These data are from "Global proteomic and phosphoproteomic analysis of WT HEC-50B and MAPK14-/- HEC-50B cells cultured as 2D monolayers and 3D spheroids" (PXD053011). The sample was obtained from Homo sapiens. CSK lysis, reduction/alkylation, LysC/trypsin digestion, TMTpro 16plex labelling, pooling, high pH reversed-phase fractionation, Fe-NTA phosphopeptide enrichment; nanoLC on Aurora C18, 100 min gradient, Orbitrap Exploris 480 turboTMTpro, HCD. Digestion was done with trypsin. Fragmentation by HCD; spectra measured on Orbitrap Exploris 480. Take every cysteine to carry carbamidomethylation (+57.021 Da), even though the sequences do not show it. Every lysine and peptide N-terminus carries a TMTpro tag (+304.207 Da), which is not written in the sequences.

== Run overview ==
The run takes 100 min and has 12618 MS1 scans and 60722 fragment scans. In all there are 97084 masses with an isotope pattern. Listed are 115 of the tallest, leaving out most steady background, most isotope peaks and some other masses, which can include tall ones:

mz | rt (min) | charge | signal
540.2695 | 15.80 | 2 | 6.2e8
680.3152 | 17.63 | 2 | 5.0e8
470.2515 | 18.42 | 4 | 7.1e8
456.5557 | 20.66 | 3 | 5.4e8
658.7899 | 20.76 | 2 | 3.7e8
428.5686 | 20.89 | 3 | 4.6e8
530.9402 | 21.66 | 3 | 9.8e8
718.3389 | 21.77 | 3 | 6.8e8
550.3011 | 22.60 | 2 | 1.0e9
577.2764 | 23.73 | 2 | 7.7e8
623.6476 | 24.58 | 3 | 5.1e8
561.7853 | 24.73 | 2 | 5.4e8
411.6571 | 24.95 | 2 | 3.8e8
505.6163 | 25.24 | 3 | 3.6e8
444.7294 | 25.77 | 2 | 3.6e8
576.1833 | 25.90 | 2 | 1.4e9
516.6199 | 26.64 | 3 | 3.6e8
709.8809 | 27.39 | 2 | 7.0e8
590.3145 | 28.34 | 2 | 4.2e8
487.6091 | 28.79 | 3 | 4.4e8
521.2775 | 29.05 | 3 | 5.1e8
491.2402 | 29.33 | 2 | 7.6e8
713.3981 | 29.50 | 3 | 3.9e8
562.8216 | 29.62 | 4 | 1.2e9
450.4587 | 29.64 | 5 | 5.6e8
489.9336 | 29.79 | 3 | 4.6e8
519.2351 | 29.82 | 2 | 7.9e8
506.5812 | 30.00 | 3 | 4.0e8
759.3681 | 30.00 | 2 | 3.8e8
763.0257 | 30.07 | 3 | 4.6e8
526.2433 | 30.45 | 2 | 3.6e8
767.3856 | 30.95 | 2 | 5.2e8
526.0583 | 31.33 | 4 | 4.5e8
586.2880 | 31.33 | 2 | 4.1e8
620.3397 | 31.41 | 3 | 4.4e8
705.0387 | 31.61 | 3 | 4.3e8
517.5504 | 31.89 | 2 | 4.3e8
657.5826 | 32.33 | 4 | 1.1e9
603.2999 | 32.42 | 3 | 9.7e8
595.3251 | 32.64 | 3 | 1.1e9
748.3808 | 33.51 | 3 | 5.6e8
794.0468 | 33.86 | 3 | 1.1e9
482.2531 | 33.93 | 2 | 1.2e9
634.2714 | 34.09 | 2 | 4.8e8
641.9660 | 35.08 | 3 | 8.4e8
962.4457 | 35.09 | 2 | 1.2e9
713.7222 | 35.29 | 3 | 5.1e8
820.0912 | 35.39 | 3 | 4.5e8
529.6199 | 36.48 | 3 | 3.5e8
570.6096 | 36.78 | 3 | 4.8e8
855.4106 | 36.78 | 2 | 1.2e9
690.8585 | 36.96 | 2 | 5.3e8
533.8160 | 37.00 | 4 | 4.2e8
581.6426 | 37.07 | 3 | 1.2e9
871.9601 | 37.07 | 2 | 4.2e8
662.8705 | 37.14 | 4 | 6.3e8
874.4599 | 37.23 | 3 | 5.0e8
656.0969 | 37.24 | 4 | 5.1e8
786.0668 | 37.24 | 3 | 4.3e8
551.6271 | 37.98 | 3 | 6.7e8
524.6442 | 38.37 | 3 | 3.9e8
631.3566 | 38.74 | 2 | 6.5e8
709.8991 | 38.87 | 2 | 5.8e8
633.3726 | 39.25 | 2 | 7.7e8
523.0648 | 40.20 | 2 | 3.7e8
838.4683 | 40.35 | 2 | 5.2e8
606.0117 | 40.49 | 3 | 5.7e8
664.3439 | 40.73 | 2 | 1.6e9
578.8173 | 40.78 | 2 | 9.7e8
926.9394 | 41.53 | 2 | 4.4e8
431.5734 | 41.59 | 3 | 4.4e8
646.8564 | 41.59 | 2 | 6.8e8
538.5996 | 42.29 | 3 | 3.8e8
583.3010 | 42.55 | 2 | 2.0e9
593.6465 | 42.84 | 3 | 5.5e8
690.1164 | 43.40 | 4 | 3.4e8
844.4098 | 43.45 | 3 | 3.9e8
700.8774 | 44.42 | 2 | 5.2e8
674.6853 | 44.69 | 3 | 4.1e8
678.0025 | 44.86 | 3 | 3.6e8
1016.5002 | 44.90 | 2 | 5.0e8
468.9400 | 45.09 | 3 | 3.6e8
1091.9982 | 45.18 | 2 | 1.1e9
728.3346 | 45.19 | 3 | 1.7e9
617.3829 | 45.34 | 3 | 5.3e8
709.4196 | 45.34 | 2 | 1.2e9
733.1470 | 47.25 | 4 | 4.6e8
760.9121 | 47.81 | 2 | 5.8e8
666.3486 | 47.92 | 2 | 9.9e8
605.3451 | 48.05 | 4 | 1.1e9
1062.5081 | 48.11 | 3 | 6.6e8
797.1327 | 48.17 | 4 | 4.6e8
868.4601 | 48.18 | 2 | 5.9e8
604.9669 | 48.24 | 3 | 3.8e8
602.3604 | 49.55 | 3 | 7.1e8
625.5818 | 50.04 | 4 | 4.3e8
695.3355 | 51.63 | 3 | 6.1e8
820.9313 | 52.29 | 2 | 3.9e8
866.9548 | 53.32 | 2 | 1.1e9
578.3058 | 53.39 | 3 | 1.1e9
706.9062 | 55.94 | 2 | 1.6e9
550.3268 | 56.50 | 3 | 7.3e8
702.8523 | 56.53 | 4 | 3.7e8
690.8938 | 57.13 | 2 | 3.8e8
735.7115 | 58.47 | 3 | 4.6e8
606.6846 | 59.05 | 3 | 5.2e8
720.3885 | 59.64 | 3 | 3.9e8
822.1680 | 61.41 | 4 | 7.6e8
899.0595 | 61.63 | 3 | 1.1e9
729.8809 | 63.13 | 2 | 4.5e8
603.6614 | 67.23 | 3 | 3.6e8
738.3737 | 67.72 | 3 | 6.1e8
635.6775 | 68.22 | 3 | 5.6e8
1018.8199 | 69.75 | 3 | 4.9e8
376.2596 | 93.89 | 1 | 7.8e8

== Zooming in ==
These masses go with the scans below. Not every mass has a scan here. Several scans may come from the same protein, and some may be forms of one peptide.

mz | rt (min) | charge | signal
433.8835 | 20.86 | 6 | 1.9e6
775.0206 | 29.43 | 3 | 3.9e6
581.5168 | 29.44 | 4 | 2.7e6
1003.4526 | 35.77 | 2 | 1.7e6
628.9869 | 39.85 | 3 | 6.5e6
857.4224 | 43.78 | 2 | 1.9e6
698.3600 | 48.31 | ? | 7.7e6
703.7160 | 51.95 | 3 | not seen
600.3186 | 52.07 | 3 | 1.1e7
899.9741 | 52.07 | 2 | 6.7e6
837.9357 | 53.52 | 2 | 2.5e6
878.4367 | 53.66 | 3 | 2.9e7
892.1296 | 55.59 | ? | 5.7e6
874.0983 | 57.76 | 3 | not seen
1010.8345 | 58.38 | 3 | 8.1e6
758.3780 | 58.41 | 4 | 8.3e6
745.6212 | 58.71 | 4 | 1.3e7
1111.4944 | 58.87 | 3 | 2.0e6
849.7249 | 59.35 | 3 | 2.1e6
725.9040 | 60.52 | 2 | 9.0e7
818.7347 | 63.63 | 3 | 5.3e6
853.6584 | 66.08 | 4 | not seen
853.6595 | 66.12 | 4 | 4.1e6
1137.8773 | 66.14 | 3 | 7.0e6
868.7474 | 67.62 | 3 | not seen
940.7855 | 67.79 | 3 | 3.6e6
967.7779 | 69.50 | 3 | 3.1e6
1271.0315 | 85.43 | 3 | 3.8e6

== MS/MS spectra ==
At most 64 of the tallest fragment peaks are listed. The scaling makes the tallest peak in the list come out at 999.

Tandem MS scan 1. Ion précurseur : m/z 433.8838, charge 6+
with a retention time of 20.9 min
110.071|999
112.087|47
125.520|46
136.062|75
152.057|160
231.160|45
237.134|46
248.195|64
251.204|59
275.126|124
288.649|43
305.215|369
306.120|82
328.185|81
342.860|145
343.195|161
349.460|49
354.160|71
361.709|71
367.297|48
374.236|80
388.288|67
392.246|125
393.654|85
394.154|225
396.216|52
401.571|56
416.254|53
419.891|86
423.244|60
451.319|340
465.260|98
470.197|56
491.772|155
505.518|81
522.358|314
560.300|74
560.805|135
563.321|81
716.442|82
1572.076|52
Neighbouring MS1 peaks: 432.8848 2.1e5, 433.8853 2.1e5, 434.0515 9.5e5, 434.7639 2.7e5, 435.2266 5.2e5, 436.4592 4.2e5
Fragment assignments: 110.071 -> H immonium | 112.087 -> R-NH3 immonium | 237.134 -> internal VH | 275.126 -> internal HH | 305.215 -> whole tag | 328.185 -> y6^3 | 361.709 -> b4^2 | 392.246 -> b1 | 423.244 -> y5^2 | 451.319 -> y1 | 491.772 -> y6^2 | 522.358 -> y2 | 560.300 -> y7^2 | 716.442 -> y4
Putative peptide: SSSRPCS(+79.97)PVHHHEGHAK (prob. 0.90)

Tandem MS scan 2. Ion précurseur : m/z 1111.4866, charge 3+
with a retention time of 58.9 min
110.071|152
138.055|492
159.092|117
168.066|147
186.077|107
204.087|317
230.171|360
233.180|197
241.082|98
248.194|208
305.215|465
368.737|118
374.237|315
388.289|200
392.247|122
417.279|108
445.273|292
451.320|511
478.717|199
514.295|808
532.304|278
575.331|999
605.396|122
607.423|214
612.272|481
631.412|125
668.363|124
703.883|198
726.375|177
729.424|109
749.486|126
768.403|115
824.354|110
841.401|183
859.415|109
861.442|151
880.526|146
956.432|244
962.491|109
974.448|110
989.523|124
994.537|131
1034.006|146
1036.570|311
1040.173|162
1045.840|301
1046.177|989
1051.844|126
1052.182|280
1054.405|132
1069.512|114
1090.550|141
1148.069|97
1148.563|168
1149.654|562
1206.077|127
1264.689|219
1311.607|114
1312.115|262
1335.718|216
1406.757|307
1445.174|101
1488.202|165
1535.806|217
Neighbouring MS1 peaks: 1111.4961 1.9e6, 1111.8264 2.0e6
Fragment assignments: -
Putative peptide: none found

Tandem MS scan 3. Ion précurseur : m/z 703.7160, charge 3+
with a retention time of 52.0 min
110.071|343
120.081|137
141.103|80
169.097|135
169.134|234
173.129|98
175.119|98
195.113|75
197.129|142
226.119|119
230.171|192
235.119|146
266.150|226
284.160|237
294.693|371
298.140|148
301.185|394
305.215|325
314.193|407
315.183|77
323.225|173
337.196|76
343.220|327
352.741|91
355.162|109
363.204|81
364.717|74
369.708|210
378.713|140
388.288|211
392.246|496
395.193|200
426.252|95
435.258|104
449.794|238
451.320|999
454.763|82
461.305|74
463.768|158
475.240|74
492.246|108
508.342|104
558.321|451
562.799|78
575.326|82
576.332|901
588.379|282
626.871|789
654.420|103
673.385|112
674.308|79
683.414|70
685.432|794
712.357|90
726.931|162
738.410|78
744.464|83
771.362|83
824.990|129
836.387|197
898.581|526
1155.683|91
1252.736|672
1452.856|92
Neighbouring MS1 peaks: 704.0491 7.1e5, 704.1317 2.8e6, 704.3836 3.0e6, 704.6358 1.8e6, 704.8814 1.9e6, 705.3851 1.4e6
Fragment assignments: 110.071 -> H immonium | 294.693 -> y2^2 | 305.215 -> whole tag | 343.220 -> y3^2 | 392.246 -> b1 | 451.320 -> y1 | 461.305 -> a2 | 558.321 -> b3-H2O | 576.332 -> b3 | 588.379 -> y2 | 673.385 -> b4 | 685.432 -> y3 | 836.387 -> b5-H2O
Putative peptide: SPSPT(+79.97)LGESLAPHK (prob. 0.85)

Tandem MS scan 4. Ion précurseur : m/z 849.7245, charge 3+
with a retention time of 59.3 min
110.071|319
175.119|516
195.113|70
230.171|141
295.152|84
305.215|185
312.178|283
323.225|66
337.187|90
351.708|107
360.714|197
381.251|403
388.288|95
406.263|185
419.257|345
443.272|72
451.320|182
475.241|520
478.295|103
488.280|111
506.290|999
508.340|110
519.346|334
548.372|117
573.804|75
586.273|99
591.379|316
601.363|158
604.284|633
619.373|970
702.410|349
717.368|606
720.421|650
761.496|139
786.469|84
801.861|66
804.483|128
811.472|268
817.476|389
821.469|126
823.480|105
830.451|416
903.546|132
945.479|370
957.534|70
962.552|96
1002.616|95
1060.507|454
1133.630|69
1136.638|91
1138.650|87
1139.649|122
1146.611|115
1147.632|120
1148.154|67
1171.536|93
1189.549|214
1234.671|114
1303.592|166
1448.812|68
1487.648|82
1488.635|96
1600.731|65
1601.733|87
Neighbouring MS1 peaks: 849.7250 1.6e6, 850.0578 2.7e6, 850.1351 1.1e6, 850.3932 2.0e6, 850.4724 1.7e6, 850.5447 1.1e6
Fragment assignments: 110.071 -> H immonium | 175.119 -> y1 | 295.152 -> y2-NH3 | 305.215 -> whole tag | 312.178 -> y2 | 419.257 -> b1 | 475.241 -> y3 | 478.295 -> a2 | 488.280 -> b2-H2O | 506.290 -> b2 | 586.273 -> y4-H2O | 591.379 -> a3 | 601.363 -> b3-H2O | 604.284 -> y4 | 619.373 -> b3 | 702.410 -> b4-H2O | 717.368 -> y5 | 720.421 -> b4 | 830.451 -> y6 | 945.479 -> y7 | 962.552 -> b6 | 1060.507 -> y8 | 1171.536 -> y9-H2O | 1189.549 -> y9 | 1303.592 -> y10 | 1487.648 -> b10 | 1600.731 -> y13-H3PO4 | 1601.733 -> y13-H3PO4 isotope
Putative peptide: NSITEIS(+79.97)DNEDDLLEYHR (prob. 0.99)

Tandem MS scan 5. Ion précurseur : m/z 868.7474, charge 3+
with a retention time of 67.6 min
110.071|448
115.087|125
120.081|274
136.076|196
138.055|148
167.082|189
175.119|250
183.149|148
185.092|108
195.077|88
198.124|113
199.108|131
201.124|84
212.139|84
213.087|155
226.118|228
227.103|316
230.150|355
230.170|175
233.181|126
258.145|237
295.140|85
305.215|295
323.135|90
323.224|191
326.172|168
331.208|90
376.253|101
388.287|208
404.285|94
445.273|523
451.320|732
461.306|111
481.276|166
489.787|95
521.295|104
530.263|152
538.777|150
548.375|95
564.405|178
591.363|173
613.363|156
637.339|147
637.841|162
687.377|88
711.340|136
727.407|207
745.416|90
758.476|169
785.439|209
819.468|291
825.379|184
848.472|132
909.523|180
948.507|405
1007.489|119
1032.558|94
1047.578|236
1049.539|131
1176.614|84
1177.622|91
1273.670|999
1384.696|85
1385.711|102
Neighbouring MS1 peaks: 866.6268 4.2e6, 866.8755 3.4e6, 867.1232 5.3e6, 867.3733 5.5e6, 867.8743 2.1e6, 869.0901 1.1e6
Fragment assignments: 110.071 -> H immonium | 120.081 -> F immonium | 136.076 -> Y immonium | 175.119 -> y1 | 199.108 -> internal PQ(+0.98)-CO | 227.103 -> internal PQ(+0.98) | 305.215 -> whole tag | 326.172 -> internal PEV | 331.208 -> y3 | 376.253 -> b1 | 445.273 -> b2-H3PO4 | 591.363 -> y5 | 613.363 -> b4-H3PO4 | 637.339 -> y11^2 | 637.841 -> y11^2 isotope | 711.340 -> b4 | 727.407 -> b5-H3PO4 | 785.439 -> y7 | 825.379 -> b5 | 948.507 -> y8 | 1007.489 -> b7-H3PO4 | 1047.578 -> y9 | 1176.614 -> y10 | 1177.622 -> y10 isotope | 1273.670 -> y11 | 1384.696 -> y12-H2O | 1385.711 -> y12-H2O isotope
Putative peptide: AS(+79.97)PANLS(+79.97)PQ(+0.98)PEVYGHFLGVR (prob. 0.50) or AS(+79.97)PANLS(+79.97)PQPEVYGHFLGVR via the M+1 peak (prob. 0.40)

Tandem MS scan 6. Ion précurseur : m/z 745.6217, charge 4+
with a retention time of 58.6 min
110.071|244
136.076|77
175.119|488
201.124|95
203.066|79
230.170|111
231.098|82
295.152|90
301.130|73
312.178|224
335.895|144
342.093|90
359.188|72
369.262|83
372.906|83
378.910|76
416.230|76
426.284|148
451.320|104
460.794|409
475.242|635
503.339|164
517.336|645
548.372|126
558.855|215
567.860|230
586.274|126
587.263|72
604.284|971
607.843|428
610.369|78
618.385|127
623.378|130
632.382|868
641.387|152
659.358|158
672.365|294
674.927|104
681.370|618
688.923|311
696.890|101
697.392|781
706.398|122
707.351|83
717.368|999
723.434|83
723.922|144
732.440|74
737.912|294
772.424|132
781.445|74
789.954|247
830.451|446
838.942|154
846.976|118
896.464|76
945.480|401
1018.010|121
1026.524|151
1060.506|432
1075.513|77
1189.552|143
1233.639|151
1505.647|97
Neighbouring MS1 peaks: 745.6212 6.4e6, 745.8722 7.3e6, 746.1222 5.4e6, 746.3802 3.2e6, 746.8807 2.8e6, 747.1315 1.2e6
Compared with scan 4, the neutral mass is about 432.31 Da heavier. Shared peaks include scan 4's y2, y3, y4, y5, y6, y7, y8 and y9.
Fragment assignments: 110.071 -> H immonium | 136.076 -> Y immonium | 175.119 -> y1 | 201.124 -> internal IS | 203.066 -> internal SD | 231.098 -> internal TE | 295.152 -> y2-NH3 | 301.130 -> internal YH | 312.178 -> y2 | 359.188 -> y5^2 | 369.262 -> b1^2 | 426.284 -> b2^2 | 460.794 -> b3-H3PO4^2 | 475.242 -> y3 | 517.336 -> b4-H3PO4^2 | 567.860 -> b5-H3PO4^2 | 586.274 -> y4-H2O | 587.263 -> y4-NH3 | 604.284 -> y4 | 607.843 -> b5-H2O^2 | 632.382 -> b6-H3PO4^2 | 672.365 -> b6-H2O^2 | 681.370 -> b6^2 | 688.923 -> b7-H3PO4^2 | 717.368 -> y5 | 732.440 -> b8-H3PO4^2 | 737.912 -> b7^2 | 772.424 -> b8-H2O^2 | 789.954 -> b9-H3PO4^2 | 830.451 -> y6 | 838.942 -> b9^2 | 846.976 -> b10-H3PO4^2 | 945.480 -> y7 | 1026.524 -> b13-H3PO4^2 | 1060.506 -> y8 | 1075.513 -> b13^2 | 1189.552 -> y9 | 1505.647 -> y12
Putative peptide: KNS(+79.97)ITEISDNEDDLLEYHR (prob. 0.99)

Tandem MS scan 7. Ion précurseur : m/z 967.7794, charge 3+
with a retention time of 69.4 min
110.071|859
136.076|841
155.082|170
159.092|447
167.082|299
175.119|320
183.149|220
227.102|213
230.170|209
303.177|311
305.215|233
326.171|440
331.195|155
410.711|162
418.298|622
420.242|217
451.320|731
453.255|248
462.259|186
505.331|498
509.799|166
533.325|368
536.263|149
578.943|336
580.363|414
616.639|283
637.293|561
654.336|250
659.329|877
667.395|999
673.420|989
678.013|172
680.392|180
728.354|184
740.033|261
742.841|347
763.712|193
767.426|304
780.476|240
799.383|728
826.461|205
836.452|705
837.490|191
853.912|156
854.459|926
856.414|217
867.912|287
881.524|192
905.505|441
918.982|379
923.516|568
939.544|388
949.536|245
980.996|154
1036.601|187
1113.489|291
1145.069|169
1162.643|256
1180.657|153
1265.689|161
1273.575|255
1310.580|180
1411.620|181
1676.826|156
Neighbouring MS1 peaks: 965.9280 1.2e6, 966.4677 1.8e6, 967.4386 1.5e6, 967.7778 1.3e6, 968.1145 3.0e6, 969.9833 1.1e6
Fragment assignments: 136.076 -> Y immonium | 175.119 -> y1 | 303.177 -> y2 | 305.215 -> whole tag | 418.298 -> b1 | 505.331 -> b2 | 659.329 -> y5 | 673.420 -> b4 | 728.354 -> y6-H3PO4 | 856.414 -> y7-H3PO4 | 905.505 -> b6-H2O | 923.516 -> b6 | 1036.601 -> b7 | 1113.489 -> y9-H3PO4 | 1162.643 -> b9-H2O | 1180.657 -> b9
Putative peptide: LSPAYSLGSLTGAS(+79.97)PCQS(+79.97)PCVQR via the M+1 peak (prob. 0.80) or LSPAYSLGSLT(+79.97)GASPCQS(+79.97)PCVQR via the M+1 peak (prob. 0.15)

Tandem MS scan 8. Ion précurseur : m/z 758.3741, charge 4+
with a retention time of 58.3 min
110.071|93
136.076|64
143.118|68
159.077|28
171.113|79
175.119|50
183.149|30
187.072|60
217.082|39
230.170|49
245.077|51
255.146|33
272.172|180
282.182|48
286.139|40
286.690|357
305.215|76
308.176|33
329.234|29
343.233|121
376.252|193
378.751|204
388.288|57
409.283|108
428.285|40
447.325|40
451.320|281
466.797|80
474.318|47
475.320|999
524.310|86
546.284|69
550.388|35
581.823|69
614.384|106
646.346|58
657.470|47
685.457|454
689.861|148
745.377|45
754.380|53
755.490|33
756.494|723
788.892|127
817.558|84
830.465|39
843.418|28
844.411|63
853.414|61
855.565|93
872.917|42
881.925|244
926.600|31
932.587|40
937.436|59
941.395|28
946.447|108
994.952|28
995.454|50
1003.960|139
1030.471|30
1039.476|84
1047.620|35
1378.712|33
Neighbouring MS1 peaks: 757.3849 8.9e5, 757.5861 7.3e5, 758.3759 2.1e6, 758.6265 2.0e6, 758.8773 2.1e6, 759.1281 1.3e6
Fragment assignments: 143.118 -> internal AV-CO | 159.077 -> internal AD-CO | 171.113 -> internal AV | 175.119 -> y1 | 187.072 -> internal AD | 217.082 -> internal ES | 245.077 -> internal DE | 255.146 -> y2-NH3 | 272.172 -> y2 | 282.182 -> internal PIA | 286.139 -> internal VAD | 305.215 -> whole tag | 376.252 -> b1 | 409.283 -> y4^2 | 447.325 -> a2 | 466.797 -> y5^2 | 475.320 -> b2 | 524.310 -> y6^2 | 581.823 -> y7^2 | 646.346 -> y8^2 | 685.457 -> b4 | 689.861 -> y9^2 | 745.377 -> y10-H2O^2 | 754.380 -> y10^2 | 756.494 -> b5 | 788.892 -> y11-H3PO4^2 | 817.558 -> y4 | 853.414 -> y12-H3PO4^2 | 855.565 -> b6 | 881.925 -> y13-H3PO4^2 | 926.600 -> b7 | 932.587 -> y5 | 946.447 -> y14-H3PO4^2 | 1003.960 -> y15-H3PO4^2 | 1039.476 -> y16-H3PO4^2 | 1047.620 -> y6 | 1378.712 -> y9
Putative peptide: AVPIAVADEGES(+79.97)ESEDDDLKPR (prob. 0.98)

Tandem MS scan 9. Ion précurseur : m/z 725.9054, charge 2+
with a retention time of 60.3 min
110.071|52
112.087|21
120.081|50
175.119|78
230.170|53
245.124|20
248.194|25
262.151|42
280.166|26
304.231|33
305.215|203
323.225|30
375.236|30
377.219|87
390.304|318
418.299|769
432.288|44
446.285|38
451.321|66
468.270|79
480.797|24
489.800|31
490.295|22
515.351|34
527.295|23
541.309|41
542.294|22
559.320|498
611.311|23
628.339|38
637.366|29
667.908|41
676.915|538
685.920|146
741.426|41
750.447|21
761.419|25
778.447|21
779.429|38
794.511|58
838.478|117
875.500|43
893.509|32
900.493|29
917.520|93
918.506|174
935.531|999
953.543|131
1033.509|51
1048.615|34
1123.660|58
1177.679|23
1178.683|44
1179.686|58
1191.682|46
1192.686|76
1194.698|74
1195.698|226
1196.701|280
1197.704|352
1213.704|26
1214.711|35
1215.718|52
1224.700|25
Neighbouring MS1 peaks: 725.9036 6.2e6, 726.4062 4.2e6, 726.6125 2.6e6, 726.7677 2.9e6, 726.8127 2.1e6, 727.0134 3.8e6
Fragment assignments: 112.087 -> R-NH3 immonium | 175.119 -> y1 | 245.124 -> y2-NH3 | 262.151 -> y2 | 280.166 -> y5^2 | 305.215 -> whole tag | 375.236 -> y3 | 390.304 -> a1 | 418.299 -> b1 | 468.270 -> y9-H3PO4^2 | 515.351 -> b2 | 541.309 -> y5-H2O | 542.294 -> y5-NH3 | 559.320 -> y5 | 628.339 -> y6-H3PO4 | 676.915 -> precursor-H3PO4^2 | 741.426 -> y7-H3PO4 | 794.511 -> b5-H3PO4 | 838.478 -> y8-H3PO4 | 935.531 -> y9-H3PO4 | 1033.509 -> y9
Putative peptide: LPPLS(+79.97)PSLSR (prob. 0.99)

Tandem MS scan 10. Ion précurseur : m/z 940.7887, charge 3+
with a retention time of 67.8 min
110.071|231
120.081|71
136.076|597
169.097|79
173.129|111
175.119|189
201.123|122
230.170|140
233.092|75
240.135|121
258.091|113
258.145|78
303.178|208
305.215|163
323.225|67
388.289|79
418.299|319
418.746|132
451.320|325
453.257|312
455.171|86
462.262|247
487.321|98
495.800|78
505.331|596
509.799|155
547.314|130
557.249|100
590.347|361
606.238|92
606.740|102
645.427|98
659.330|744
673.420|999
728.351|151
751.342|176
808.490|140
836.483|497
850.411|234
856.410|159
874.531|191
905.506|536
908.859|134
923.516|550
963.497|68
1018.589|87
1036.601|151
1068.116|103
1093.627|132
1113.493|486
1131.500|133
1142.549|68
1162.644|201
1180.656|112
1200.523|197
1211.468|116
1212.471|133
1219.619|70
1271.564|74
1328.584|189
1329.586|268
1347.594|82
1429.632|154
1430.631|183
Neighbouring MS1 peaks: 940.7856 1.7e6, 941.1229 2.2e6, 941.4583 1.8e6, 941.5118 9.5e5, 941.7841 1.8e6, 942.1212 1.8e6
Fragment assignments: 136.076 -> Y immonium | 169.097 -> internal PA | 173.129 -> internal SL-CO | 175.119 -> y1 | 201.123 -> internal SL | 240.135 -> internal SLG-H2O | 258.091 -> internal PC | 258.145 -> internal SLG | 303.178 -> y2 | 305.215 -> whole tag | 418.299 -> b1 | 487.321 -> b2-H2O | 505.331 -> b2 | 557.249 -> y9-H3PO4^2 | 606.238 -> y9^2 | 606.740 -> y9^2 isotope | 645.427 -> a4 | 659.330 -> y5 | 673.420 -> b4 | 728.351 -> y6-H3PO4 | 808.490 -> a5 | 836.483 -> b5 | 856.410 -> y7-H3PO4 | 905.506 -> b6-H2O | 923.516 -> b6 | 1018.589 -> b7-H2O | 1036.601 -> b7 | 1093.627 -> b8 | 1113.493 -> y9-H3PO4 | 1162.644 -> b9-H2O | 1180.656 -> b9 | 1200.523 -> y10-H3PO4 | 1211.468 -> y9 | 1212.471 -> y9 isotope | 1271.564 -> y11-H3PO4 | 1328.584 -> y12-H3PO4 | 1329.586 -> y12-H3PO4 isotope | 1429.632 -> y13-H3PO4 | 1430.631 -> y13-H3PO4 isotope
Putative peptide: LSPAYSLGSLTGASPCQS(+79.97)PCVQR (prob. 0.99)

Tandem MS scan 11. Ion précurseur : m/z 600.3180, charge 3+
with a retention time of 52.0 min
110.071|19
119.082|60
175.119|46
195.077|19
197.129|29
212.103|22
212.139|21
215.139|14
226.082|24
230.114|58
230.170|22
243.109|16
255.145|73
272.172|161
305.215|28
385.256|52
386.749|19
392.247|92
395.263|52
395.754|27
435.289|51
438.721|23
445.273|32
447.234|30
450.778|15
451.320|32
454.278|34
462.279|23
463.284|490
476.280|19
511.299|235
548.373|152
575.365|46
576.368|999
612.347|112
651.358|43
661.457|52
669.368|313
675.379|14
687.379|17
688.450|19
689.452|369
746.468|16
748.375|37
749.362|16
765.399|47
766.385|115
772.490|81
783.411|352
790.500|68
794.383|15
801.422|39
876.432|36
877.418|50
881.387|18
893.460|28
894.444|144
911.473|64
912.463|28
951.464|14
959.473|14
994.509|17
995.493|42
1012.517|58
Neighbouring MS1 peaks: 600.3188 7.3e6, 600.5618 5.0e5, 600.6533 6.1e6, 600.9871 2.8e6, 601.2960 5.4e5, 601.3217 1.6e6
Fragment assignments: 175.119 -> y1 | 197.129 -> internal LT-H2O | 212.103 -> internal TQ-H2O | 215.139 -> internal LT | 230.114 -> internal TQ | 243.109 -> internal QN | 255.145 -> y2-NH3 | 272.172 -> y2 | 305.215 -> whole tag | 385.256 -> y3 | 392.247 -> b1 | 435.289 -> a2 | 445.273 -> b2-H2O | 454.278 -> y4-H3PO4 | 463.284 -> b2 | 511.299 -> y5-H3PO4 | 548.373 -> a3 | 576.368 -> b3 | 612.347 -> y6-H3PO4 | 661.457 -> a4 | 669.368 -> y7-H3PO4 | 689.452 -> b4 | 772.490 -> b5-H2O | 783.411 -> y8-H3PO4 | 790.500 -> b5 | 881.387 -> y8 | 911.473 -> y9-H3PO4 | 1012.517 -> y10-H3PO4
Putative peptide: SALLTQNGTGS(+79.97)LPR (prob. 0.98)

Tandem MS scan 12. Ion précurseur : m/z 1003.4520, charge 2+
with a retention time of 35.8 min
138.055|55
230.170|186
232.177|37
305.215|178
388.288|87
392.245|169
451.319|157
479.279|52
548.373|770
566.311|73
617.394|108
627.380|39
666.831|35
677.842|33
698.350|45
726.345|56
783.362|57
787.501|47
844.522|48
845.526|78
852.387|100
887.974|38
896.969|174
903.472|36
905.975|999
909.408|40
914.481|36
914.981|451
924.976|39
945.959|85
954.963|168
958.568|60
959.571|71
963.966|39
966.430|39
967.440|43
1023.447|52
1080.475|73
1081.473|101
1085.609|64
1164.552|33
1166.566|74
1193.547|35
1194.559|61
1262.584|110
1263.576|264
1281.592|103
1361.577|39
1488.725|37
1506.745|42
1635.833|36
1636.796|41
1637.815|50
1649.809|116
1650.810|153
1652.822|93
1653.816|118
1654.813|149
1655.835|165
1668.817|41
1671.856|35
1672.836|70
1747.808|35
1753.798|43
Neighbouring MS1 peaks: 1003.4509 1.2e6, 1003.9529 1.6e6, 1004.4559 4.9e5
Fragment assignments: 305.215 -> whole tag | 392.245 -> b1 | 451.319 -> y1 | 479.279 -> b2 | 548.373 -> y2 | 566.311 -> b3 | 617.394 -> y3-H3PO4 | 698.350 -> y3-NH3 | 726.345 -> b4 | 783.362 -> b5 | 787.501 -> y5-H3PO4 | 844.522 -> y6-H3PO4 | 852.387 -> b6-H3PO4 | 909.408 -> b7-H3PO4 | 958.568 -> y8-H3PO4 | 959.571 -> y8-H3PO4 isotope | 966.430 -> b8-H3PO4 | 967.440 -> b8-H3PO4 isotope | 1023.447 -> b9-H3PO4 | 1080.475 -> b10-H3PO4 | 1193.547 -> b11-H3PO4
Putative peptide: SSSCGS(+79.97)GGGGIS(+79.97)PK (prob. 0.99)

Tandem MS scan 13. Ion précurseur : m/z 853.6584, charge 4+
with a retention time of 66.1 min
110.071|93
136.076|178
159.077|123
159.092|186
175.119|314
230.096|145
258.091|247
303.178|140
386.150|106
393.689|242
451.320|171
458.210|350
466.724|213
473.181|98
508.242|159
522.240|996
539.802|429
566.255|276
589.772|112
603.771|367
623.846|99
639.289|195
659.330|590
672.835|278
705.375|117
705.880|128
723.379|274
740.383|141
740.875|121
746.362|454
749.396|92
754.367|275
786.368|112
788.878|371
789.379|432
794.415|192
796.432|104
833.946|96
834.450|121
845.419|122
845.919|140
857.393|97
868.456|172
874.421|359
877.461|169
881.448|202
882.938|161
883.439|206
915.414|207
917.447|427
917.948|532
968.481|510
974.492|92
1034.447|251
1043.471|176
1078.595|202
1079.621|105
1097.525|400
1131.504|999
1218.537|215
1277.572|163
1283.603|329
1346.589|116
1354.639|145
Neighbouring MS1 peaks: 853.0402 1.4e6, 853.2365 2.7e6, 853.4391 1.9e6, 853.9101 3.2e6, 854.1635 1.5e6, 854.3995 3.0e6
Against scan 10, this peptide measures about 591.26 Da heavier. Shared peaks include that scan's y1, y2 and y5.
Fragment assignments: 136.076 -> Y immonium | 159.077 -> internal TG | 175.119 -> y1 | 230.096 -> internal PC-CO | 258.091 -> internal PC | 303.178 -> y2 | 386.150 -> internal PCQ | 473.181 -> internal SPCQ | 539.802 -> b8-H3PO4^2 | 566.255 -> y9^2 | 623.846 -> b10-H3PO4^2 | 659.330 -> y5 | 672.835 -> b10^2 | 705.375 -> b11-H3PO4^2 | 705.880 -> b11-H3PO4^2 isotope | 740.383 -> b5 | 746.362 -> y6 | 754.367 -> b11^2 | 788.878 -> b12-H2O^2 | 789.379 -> b12-H2O^2 isotope | 833.946 -> b14-H3PO4^2 | 834.450 -> b14-H3PO4^2 isotope | 845.419 -> b13-H2O^2 | 845.919 -> b13-NH3^2 | 857.393 -> y7-NH3 | 874.421 -> y7 | 877.461 -> b15-H3PO4^2 | 882.938 -> b14^2 | 883.439 -> b14^2 isotope | 917.447 -> b15-H2O^2 | 917.948 -> b15-H2O^2 isotope | 1034.447 -> y8 | 1078.595 -> b8-H3PO4 | 1131.504 -> y9 | 1218.537 -> y10 | 1346.589 -> y12
Putative peptide: GSFSGRLS(+79.97)PAYSLGSLTGASPCQSPCVQR (prob. 0.80) or GS(+79.97)FSGRLSPAYSLGSLTGASPCQSPCVQR (prob. 0.10) or GSFS(+79.97)GRLSPAYSLGSLTGASPCQSPCVQR (prob. 0.05)

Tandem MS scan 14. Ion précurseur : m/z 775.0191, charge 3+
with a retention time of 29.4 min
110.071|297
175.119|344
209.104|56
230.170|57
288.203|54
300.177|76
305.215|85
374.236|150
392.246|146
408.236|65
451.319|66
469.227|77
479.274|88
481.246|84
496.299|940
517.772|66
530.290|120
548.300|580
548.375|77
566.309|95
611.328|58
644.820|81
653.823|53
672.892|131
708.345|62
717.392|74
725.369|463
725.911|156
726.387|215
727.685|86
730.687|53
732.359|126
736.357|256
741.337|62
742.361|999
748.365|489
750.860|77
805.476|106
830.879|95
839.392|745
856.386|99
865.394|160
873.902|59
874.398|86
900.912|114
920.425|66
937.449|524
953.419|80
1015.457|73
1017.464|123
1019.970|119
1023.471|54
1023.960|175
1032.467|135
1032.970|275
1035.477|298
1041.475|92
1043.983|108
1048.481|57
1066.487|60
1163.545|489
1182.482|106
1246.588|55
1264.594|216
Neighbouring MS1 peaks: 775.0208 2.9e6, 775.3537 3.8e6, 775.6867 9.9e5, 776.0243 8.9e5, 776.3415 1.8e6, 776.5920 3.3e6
Fragment assignments: 110.071 -> H immonium | 175.119 -> y1 | 209.104 -> internal AH | 288.203 -> y2 | 305.215 -> whole tag | 392.246 -> b1 | 408.236 -> y3-NH3 | 469.227 -> y8^2 | 479.274 -> b2 | 481.246 -> b6-H3PO4^2 | 496.299 -> y4 | 548.300 -> b3-H3PO4 | 611.328 -> y5 | 644.820 -> b9-H3PO4^2 | 708.345 -> y6-NH3 | 725.369 -> y6 | 741.337 -> internal PCRTPE | 742.361 -> precursor-H3PO4^3 | 750.860 -> b11-H3PO4^2 | 830.879 -> y14-NH3^2 | 839.392 -> y14^2 | 865.394 -> b13-H3PO4^2 | 873.902 -> y15-H3PO4^2 | 874.398 -> y15-H3PO4^2 isotope | 900.912 -> b14-H3PO4^2 | 920.425 -> y8-NH3 | 937.449 -> y8 | 1048.481 -> y9-H2O | 1066.487 -> y9 | 1163.545 -> y10 | 1246.588 -> y11-H2O | 1264.594 -> y11
Putative peptide: SSS(+79.97)PCRTPEPDNDAHLR (prob. 0.98)

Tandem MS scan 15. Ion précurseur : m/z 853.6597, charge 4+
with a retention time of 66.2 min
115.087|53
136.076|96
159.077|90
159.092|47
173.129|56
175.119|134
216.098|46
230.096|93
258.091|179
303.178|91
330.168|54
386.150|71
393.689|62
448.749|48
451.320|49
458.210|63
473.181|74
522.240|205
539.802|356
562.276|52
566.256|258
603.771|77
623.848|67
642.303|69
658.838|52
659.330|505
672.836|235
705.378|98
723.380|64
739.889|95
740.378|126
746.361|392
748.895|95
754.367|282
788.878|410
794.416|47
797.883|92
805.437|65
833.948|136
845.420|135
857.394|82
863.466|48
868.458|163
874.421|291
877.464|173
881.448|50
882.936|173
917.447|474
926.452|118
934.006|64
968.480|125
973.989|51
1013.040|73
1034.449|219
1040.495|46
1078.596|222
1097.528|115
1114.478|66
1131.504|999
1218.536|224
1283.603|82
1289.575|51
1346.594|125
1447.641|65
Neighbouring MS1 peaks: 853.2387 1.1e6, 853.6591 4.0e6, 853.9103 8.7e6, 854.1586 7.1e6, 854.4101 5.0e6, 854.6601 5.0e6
Relative to scan 10, the neutral mass is about 591.27 Da heavier. The peaks in common include scan 10's y1, y2 and y5.
Fragment assignments: 136.076 -> Y immonium | 159.077 -> internal TG | 175.119 -> y1 | 216.098 -> internal QS | 230.096 -> internal PC-CO | 258.091 -> internal PC | 303.178 -> y2 | 330.168 -> y5^2 | 386.150 -> internal PCQ | 448.749 -> b6^2 | 473.181 -> internal SPCQ | 539.802 -> b8-H3PO4^2 | 562.276 -> y4 | 566.256 -> y9^2 | 623.848 -> b10-H3PO4^2 | 642.303 -> y5-NH3 | 659.330 -> y5 | 672.836 -> b10^2 | 705.378 -> b11-H3PO4^2 | 746.361 -> y6 | 748.895 -> b12-H3PO4^2 | 754.367 -> b11^2 | 788.878 -> b12-H2O^2 | 797.883 -> b12^2 | 805.437 -> b13-H3PO4^2 | 833.948 -> b14-H3PO4^2 | 845.420 -> b13-H2O^2 | 857.394 -> y7-NH3 | 874.421 -> y7 | 877.464 -> b15-H3PO4^2 | 882.936 -> b14^2 | 917.447 -> b15-H2O^2 | 926.452 -> b15^2 | 934.006 -> b16-H3PO4^2 | 973.989 -> b16-H2O^2 | 1013.040 -> b18-H3PO4^2 | 1034.449 -> y8 | 1078.596 -> b8-H3PO4 | 1114.478 -> y9-NH3 | 1131.504 -> y9 | 1218.536 -> y10 | 1289.575 -> y11 | 1346.594 -> y12 | 1447.641 -> y13
Putative peptide: GSFSGRLS(+79.97)PAYSLGSLTGASPCQSPCVQR (prob. 0.95)

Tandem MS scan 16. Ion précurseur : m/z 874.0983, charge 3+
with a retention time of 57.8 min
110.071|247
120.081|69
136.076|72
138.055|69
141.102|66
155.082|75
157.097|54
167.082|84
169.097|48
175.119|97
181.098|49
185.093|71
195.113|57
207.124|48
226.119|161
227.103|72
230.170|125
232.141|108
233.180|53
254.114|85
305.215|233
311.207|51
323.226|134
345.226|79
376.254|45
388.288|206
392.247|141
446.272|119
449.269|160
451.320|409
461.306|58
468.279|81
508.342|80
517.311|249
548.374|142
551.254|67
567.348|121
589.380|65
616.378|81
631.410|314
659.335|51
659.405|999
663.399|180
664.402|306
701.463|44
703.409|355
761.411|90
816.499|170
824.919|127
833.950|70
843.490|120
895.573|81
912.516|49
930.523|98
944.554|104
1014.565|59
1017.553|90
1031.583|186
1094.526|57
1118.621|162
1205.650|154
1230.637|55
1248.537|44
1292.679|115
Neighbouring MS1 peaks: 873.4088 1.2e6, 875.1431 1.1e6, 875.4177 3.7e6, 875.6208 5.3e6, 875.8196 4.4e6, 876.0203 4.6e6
Fragment assignments: 155.082 -> internal GP | 157.097 -> internal PS-CO | 167.082 -> internal PS-H2O | 175.119 -> y1 | 185.093 -> internal PS | 232.141 -> y2 | 305.215 -> whole tag | 345.226 -> y3 | 392.247 -> b1 | 446.272 -> y4 | 449.269 -> b2 | 517.311 -> y5 | 616.378 -> y6 | 631.410 -> a4 | 659.405 -> b4 | 703.409 -> y7 | 816.499 -> y8 | 843.490 -> b6 | 912.516 -> b7-H2O | 930.523 -> b7 | 944.554 -> y9 | 1014.565 -> y10-NH3 | 1017.553 -> b8 | 1031.583 -> y10 | 1118.621 -> y11 | 1205.650 -> y12 | 1230.637 -> b11-H3PO4 | 1292.679 -> y13
Putative peptide: SGPLPSSSGSS(+79.97)SSSSQLSVATLGR (prob. 0.45) or SGPLPSSSGS(+79.97)SSSSSQLSVATLGR (prob. 0.45)

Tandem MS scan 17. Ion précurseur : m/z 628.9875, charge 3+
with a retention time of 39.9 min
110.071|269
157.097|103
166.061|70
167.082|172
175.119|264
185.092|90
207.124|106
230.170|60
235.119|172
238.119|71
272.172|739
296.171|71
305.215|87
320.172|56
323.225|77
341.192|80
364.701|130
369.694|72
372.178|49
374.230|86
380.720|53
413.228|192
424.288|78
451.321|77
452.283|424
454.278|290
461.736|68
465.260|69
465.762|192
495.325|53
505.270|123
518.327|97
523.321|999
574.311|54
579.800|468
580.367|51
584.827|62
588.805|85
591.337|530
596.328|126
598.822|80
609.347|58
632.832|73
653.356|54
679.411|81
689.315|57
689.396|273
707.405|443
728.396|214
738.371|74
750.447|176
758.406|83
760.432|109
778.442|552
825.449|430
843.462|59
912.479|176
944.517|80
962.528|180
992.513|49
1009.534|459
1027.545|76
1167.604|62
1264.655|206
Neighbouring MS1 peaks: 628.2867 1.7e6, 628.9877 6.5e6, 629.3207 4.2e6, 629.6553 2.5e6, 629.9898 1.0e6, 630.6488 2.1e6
Fragment assignments: 110.071 -> H immonium | 157.097 -> internal PS-CO | 167.082 -> internal PS-H2O | 175.119 -> y1 | 185.092 -> internal PS | 207.124 -> internal PH-CO | 235.119 -> internal PH | 272.172 -> y2 | 296.171 -> y5-H3PO4^2 | 305.215 -> whole tag | 341.192 -> y3-H3PO4 | 364.701 -> y6-H3PO4^2 | 372.178 -> internal PHH | 413.228 -> y7-H3PO4^2 | 424.288 -> a1 | 452.283 -> b1 | 454.278 -> y4-H3PO4 | 495.325 -> a2 | 505.270 -> y9-H3PO4^2 | 523.321 -> b2 | 591.337 -> y5-H3PO4 | 596.328 -> precursor-H3PO4^3 | 598.822 -> b9^2 | 632.832 -> y12-H3PO4^2 | 679.411 -> a4 | 689.315 -> y5 | 689.396 -> b4-H2O | 707.405 -> b4 | 728.396 -> y6-H3PO4 | 750.447 -> a5 | 758.406 -> b12-H3PO4^2 | 760.432 -> b5-H2O | 778.442 -> b5 | 825.449 -> y7-H3PO4 | 912.479 -> y8-H3PO4 | 944.517 -> b7-H2O | 962.528 -> b7 | 1009.534 -> y9-H3PO4 | 1167.604 -> y11-H3PO4 | 1264.655 -> y12-H3PO4
Putative peptide: FAPSAPSPHHIS(+79.97)PR (prob. 0.99)

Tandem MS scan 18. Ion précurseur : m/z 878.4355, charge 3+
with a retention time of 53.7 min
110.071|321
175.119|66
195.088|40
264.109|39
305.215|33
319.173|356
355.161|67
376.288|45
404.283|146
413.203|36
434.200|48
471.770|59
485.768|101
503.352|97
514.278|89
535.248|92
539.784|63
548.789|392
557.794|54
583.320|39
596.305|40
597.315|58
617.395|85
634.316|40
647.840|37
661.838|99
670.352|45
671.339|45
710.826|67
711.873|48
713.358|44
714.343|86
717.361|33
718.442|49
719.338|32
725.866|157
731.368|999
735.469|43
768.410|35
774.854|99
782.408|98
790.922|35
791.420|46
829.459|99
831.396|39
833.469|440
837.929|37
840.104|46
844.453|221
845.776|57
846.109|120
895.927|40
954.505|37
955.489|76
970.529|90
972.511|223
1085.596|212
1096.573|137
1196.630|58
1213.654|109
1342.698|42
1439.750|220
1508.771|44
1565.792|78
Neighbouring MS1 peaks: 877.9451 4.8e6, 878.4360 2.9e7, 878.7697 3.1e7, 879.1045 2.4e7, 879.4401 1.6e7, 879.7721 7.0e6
Fragment assignments: 110.071 -> H immonium | 175.119 -> y1 | 195.088 -> internal HG | 305.215 -> whole tag | 319.173 -> y3 | 355.161 -> internal PEQ | 376.288 -> a1 | 404.283 -> b1 | 413.203 -> internal PVTD | 434.200 -> y4 | 485.768 -> b6^2 | 503.352 -> b2 | 514.278 -> b7^2 | 535.248 -> y5 | 548.789 -> b8-H3PO4^2 | 596.305 -> internal PEQLQ | 597.315 -> b9-H3PO4^2 | 617.395 -> b3 | 634.316 -> y6 | 661.838 -> b10-H3PO4^2 | 710.826 -> b10^2 | 713.358 -> y7-H2O | 714.343 -> y7-NH3 | 718.442 -> b4 | 725.866 -> b11-H3PO4^2 | 731.368 -> y7 | 774.854 -> b11^2 | 782.408 -> b12-H3PO4^2 | 831.396 -> b12^2 | 833.469 -> b5 | 844.453 -> y8 | 845.776 -> precursor-H3PO4^3 | 846.109 -> precursor-H3PO4^3 isotope | 954.505 -> y9-H2O | 955.489 -> y9-NH3 | 970.529 -> b6 | 972.511 -> y9 | 1085.596 -> y10 | 1096.573 -> b8-H3PO4 | 1196.630 -> y11-NH3 | 1213.654 -> y11 | 1342.698 -> y12 | 1439.750 -> y13 | 1508.771 -> y14-H3PO4 | 1565.792 -> y15-H3PO4
Putative peptide: VVNTDHGS(+79.97)PEQLQIPVTDSGR (prob. 0.99)

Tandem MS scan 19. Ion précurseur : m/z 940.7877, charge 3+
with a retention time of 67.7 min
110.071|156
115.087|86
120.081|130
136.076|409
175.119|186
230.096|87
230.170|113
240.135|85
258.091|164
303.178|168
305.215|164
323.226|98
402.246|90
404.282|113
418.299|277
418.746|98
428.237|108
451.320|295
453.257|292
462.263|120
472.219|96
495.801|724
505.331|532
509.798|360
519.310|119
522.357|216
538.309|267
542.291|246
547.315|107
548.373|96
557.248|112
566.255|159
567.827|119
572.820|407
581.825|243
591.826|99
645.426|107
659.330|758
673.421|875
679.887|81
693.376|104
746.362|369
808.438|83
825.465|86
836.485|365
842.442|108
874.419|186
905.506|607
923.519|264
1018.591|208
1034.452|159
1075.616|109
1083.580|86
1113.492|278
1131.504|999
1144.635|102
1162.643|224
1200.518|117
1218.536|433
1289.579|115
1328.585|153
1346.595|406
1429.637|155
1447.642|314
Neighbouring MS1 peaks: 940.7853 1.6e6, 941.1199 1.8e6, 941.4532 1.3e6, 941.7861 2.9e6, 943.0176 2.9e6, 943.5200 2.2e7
The same precursor as scan 10 and at about the same time. A modification may sit on another residue here, which would move the fragments between the two sites. The peaks in common include that scan's b1, b2, b4, b5, y1, y2 and y5.
Fragment assignments: 136.076 -> Y immonium | 175.119 -> y1 | 230.096 -> internal PC-CO | 258.091 -> internal PC | 303.178 -> y2 | 305.215 -> whole tag | 402.246 -> y3 | 418.299 -> b1 | 505.331 -> b2 | 557.248 -> y9-H2O^2 | 566.255 -> y9^2 | 645.426 -> a4 | 659.330 -> y5 | 673.421 -> b4 | 746.362 -> y6 | 836.485 -> b5 | 874.419 -> y7 | 905.506 -> b6-H3PO4 | 1018.591 -> b7-H3PO4 | 1034.452 -> y8 | 1075.616 -> b8-H3PO4 | 1113.492 -> y9-H2O | 1131.504 -> y9 | 1162.643 -> b9-H3PO4 | 1200.518 -> y10-H2O | 1218.536 -> y10 | 1289.579 -> y11 | 1328.585 -> y12-H2O | 1346.595 -> y12 | 1429.637 -> y13-H2O | 1447.642 -> y13
Putative peptide: LSPAYS(+79.97)LGSLTGASPCQSPCVQR (prob. 0.55) or LSPAYSLGS(+79.97)LTGASPCQSPCVQR (prob. 0.45)

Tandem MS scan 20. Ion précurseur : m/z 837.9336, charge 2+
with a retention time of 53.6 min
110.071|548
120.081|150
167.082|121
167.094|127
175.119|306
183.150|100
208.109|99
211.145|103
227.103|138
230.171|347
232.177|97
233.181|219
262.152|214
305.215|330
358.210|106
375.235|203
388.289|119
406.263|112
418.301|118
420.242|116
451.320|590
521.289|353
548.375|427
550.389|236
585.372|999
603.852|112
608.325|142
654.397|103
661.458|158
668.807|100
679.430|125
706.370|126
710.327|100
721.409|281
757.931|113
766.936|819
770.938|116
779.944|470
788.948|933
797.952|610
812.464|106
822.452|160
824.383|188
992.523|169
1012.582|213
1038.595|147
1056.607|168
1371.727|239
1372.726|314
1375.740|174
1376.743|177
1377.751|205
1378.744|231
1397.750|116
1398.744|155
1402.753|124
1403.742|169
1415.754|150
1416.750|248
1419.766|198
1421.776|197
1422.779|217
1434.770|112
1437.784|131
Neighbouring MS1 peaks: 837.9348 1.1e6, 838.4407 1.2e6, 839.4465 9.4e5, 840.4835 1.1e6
Fragment assignments: 175.119 -> y1 | 262.152 -> y2 | 305.215 -> whole tag | 358.210 -> y3-NH3 | 375.235 -> y3 | 406.263 -> b1 | 521.289 -> b2 | 585.372 -> y5 | 608.325 -> b3 | 654.397 -> y6-H3PO4 | 721.409 -> b4 | 788.948 -> precursor-H3PO4^2 | 822.452 -> b5 | 992.523 -> b7-H3PO4 | 1056.607 -> y10-H3PO4
Putative peptide: TDSLTTS(+79.97)PILSR (prob. 0.95)

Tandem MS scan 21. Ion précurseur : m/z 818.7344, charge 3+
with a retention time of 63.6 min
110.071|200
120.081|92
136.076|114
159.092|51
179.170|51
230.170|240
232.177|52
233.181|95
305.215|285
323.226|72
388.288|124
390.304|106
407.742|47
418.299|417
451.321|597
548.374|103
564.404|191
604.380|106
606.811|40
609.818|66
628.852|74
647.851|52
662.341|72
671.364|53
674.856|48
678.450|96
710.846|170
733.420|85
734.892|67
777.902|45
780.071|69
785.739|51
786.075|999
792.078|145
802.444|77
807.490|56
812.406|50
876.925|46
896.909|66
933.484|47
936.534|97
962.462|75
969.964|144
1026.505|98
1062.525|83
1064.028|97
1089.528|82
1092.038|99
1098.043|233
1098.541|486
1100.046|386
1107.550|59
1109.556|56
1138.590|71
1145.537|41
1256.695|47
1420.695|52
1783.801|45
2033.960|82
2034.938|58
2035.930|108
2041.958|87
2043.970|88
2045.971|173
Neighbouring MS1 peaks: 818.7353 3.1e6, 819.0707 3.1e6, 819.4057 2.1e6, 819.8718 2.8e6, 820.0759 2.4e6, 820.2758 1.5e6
Fragment assignments: 159.092 -> W immonium | 305.215 -> whole tag | 390.304 -> a1 | 418.299 -> b1 | 451.321 -> y1 | 564.404 -> y2 | 604.380 -> b2 | 609.818 -> b7-H3PO4^2 | 647.851 -> y8^2 | 678.450 -> y3 | 710.846 -> b9-H3PO4^2 | 733.420 -> b3 | 786.075 -> precursor-H3PO4^3 | 802.444 -> b4-H3PO4 | 807.490 -> y4 | 812.406 -> y11-H3PO4^2 | 876.925 -> y12-H3PO4^2 | 896.909 -> b12-H3PO4^2 | 933.484 -> b5-H3PO4 | 936.534 -> y5 | 969.964 -> y13-H3PO4^2 | 1062.525 -> b6-H3PO4 | 1138.590 -> y7 | 1420.695 -> b9-H3PO4
Putative peptide: LWES(+79.97)MERSDEENLK (prob. 0.99)

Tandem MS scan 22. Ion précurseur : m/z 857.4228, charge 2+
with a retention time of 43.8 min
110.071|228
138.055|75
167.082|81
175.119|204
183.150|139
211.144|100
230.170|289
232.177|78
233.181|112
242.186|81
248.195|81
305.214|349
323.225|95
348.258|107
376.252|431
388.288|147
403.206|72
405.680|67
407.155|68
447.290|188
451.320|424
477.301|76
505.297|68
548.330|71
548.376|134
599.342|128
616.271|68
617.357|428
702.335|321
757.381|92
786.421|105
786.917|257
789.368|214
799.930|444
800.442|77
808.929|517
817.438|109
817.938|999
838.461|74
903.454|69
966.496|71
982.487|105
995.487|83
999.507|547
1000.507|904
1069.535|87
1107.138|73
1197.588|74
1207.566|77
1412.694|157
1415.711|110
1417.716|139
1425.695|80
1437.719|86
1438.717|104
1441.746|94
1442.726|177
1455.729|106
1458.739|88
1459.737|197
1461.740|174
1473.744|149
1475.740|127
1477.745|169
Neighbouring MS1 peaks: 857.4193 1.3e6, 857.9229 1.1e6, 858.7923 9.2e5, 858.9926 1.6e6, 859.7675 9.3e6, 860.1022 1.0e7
Fragment assignments: 175.119 -> y1 | 305.214 -> whole tag | 348.258 -> a1 | 376.252 -> b1 | 403.206 -> y4 | 447.290 -> b2 | 617.357 -> b4-H3PO4 | 702.335 -> y7 | 789.368 -> y8 | 982.487 -> y10-NH3 | 999.507 -> y10 | 1425.695 -> b11 | 1441.746 -> b13-H3PO4
Putative peptide: AATS(+79.97)PLSPMANGGR (prob. 0.98)

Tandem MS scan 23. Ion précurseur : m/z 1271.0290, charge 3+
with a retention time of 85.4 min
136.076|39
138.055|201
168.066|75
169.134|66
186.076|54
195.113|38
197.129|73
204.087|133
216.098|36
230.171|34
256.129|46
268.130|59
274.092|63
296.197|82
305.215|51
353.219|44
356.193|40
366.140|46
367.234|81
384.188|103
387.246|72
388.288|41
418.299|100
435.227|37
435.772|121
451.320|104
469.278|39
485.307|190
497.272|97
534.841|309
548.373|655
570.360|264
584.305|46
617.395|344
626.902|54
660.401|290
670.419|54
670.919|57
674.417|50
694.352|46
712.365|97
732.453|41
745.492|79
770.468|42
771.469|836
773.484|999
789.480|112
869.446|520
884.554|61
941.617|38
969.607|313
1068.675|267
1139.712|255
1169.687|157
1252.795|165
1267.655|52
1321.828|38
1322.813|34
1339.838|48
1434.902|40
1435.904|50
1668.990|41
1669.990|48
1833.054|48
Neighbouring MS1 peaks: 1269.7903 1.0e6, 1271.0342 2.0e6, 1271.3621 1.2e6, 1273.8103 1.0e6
Fragment assignments: 136.076 -> Y immonium | 169.134 -> internal PV-CO | 197.129 -> internal PV | 216.098 -> internal SQ | 256.129 -> internal PAS | 296.197 -> internal PVV | 305.215 -> whole tag | 356.193 -> internal GGQL | 367.234 -> internal PVVA | 384.188 -> internal PASGA | 418.299 -> b1 | 435.227 -> y5^2 | 451.320 -> y1 | 497.272 -> internal PASGAL | 548.373 -> y2 | 617.395 -> y3-H3PO4 | 660.401 -> b4 | 674.417 -> y4-H3PO4 | 745.492 -> a5 | 771.469 -> y5-H3PO4 | 773.484 -> b5 | 869.446 -> y5 | 884.554 -> y6-H3PO4 | 941.617 -> a7 | 969.607 -> b7 | 1068.675 -> b8 | 1139.712 -> b9 | 1169.687 -> y9-H3PO4 | 1252.795 -> b10 | 1267.655 -> y9 | 1321.828 -> b11-H2O | 1322.813 -> b11-NH3 | 1339.838 -> b11 | 1434.902 -> b12-H2O | 1435.904 -> b12-H2O isotope | 1668.990 -> b14 | 1669.990 -> b14 isotope
Putative peptide: LGGQLPVVAISLSEYPASGALSQPTSIPGS(+79.97)PK via the M+1 peak (prob. 0.98)

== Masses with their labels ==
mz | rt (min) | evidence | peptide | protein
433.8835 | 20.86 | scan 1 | SSSRPCS(+79.97)PVHHHEGHAK | USP20
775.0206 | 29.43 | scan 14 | SSS(+79.97)PCRTPEPDNDAHLR | USP20
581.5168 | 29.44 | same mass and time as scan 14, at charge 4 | SSS(+79.97)PCRTPEPDNDAHLR | USP20
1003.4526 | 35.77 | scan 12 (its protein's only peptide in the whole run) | SSSCGS(+79.97)GGGGIS(+79.97)PK | CHFR (rests on one peptide)
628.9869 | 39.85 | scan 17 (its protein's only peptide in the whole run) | FAPSAPSPHHIS(+79.97)PR | GLIS3 (or a close relative) (rests on one peptide)
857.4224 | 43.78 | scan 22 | AATS(+79.97)PLSPMANGGR | PHLDB1
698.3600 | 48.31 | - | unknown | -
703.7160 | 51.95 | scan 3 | SPSPT(+79.97)LGESLAPHK | PHLDB1
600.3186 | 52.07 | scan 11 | SALLTQNGTGS(+79.97)LPR | PHLDB1
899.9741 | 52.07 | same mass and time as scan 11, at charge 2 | SALLTQNGTGS(+79.97)LPR | PHLDB1
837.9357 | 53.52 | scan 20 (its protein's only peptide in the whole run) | TDSLTTS(+79.97)PILSR | INTU (rests on one peptide)
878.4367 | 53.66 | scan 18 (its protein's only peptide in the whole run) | VVNTDHGS(+79.97)PEQLQIPVTDSGR | SDE2 (rests on one peptide)
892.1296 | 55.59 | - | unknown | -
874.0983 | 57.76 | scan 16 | SGPLPSSSGSS(+79.97)SSSSQLSVATLGR (site uncertain) | PHLDB1
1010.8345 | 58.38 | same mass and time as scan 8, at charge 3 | AVPIAVADEGES(+79.97)ESEDDDLKPR | USP20
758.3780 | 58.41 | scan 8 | AVPIAVADEGES(+79.97)ESEDDDLKPR | USP20
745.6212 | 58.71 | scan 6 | KNS(+79.97)ITEISDNEDDLLEYHR | PHLDB1
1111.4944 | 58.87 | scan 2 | unknown | -
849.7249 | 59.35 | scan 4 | NSITEIS(+79.97)DNEDDLLEYHR | PHLDB1
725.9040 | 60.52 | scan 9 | LPPLS(+79.97)PSLSR | PHLDB1
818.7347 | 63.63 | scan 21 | LWES(+79.97)MERSDEENLK | PHLDB1
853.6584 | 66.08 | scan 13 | GSFSGRLS(+79.97)PAYSLGSLTGASPCQSPCVQR (site uncertain) | PHLDB1
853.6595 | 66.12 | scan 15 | GSFSGRLS(+79.97)PAYSLGSLTGASPCQSPCVQR | PHLDB1
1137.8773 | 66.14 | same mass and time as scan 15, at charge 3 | GSFSGRLS(+79.97)PAYSLGSLTGASPCQSPCVQR | PHLDB1
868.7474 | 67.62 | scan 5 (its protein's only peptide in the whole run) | AS(+79.97)PANLS(+79.97)PQ(+0.98)PEVYGHFLGVR (uncertain) | GLIS3 (or a close relative) (rests on one peptide)
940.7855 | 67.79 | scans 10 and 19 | LSPAYSLGSLTGASPCQS(+79.97)PCVQR | PHLDB1
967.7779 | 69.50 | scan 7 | LSPAYSLGSLTGAS(+79.97)PCQS(+79.97)PCVQR via the M+1 peak (site uncertain) | PHLDB1
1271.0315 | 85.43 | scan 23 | LGGQLPVVAISLSEYPASGALSQPTSIPGS(+79.97)PK via the M+1 peak | PHLDB1

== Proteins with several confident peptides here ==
- Scans 1, 8 and 14: 3 peptides of Ubiquitin carboxyl-terminal hydrolase 20 (USP20, Q9Y2K6). These scans cover residues 121-142 and 371-404 of its 914 residues.
- Scans 3, 4, 6, 7, 9, 10, 11, 13, 15, 16, 19, 21, 22 and 23: 11 peptides of Pleckstrin homology-like domain family B member 1 (PHLDB1, Q86UU1). These scans cover residues 217-230, 352-383, 457-466, 518-560, 576-594, 675-688, 978-1001 and 1007-1020 of its 1377 residues.
- Scans 5 and 17: 2 peptides of Isoform 2 of Zinc finger protein GLIS3 (GLIS3, Q8NEA6-2). These scans cover residues 336-355 and 767-780 of its 930 residues. Each could also come from a close relative.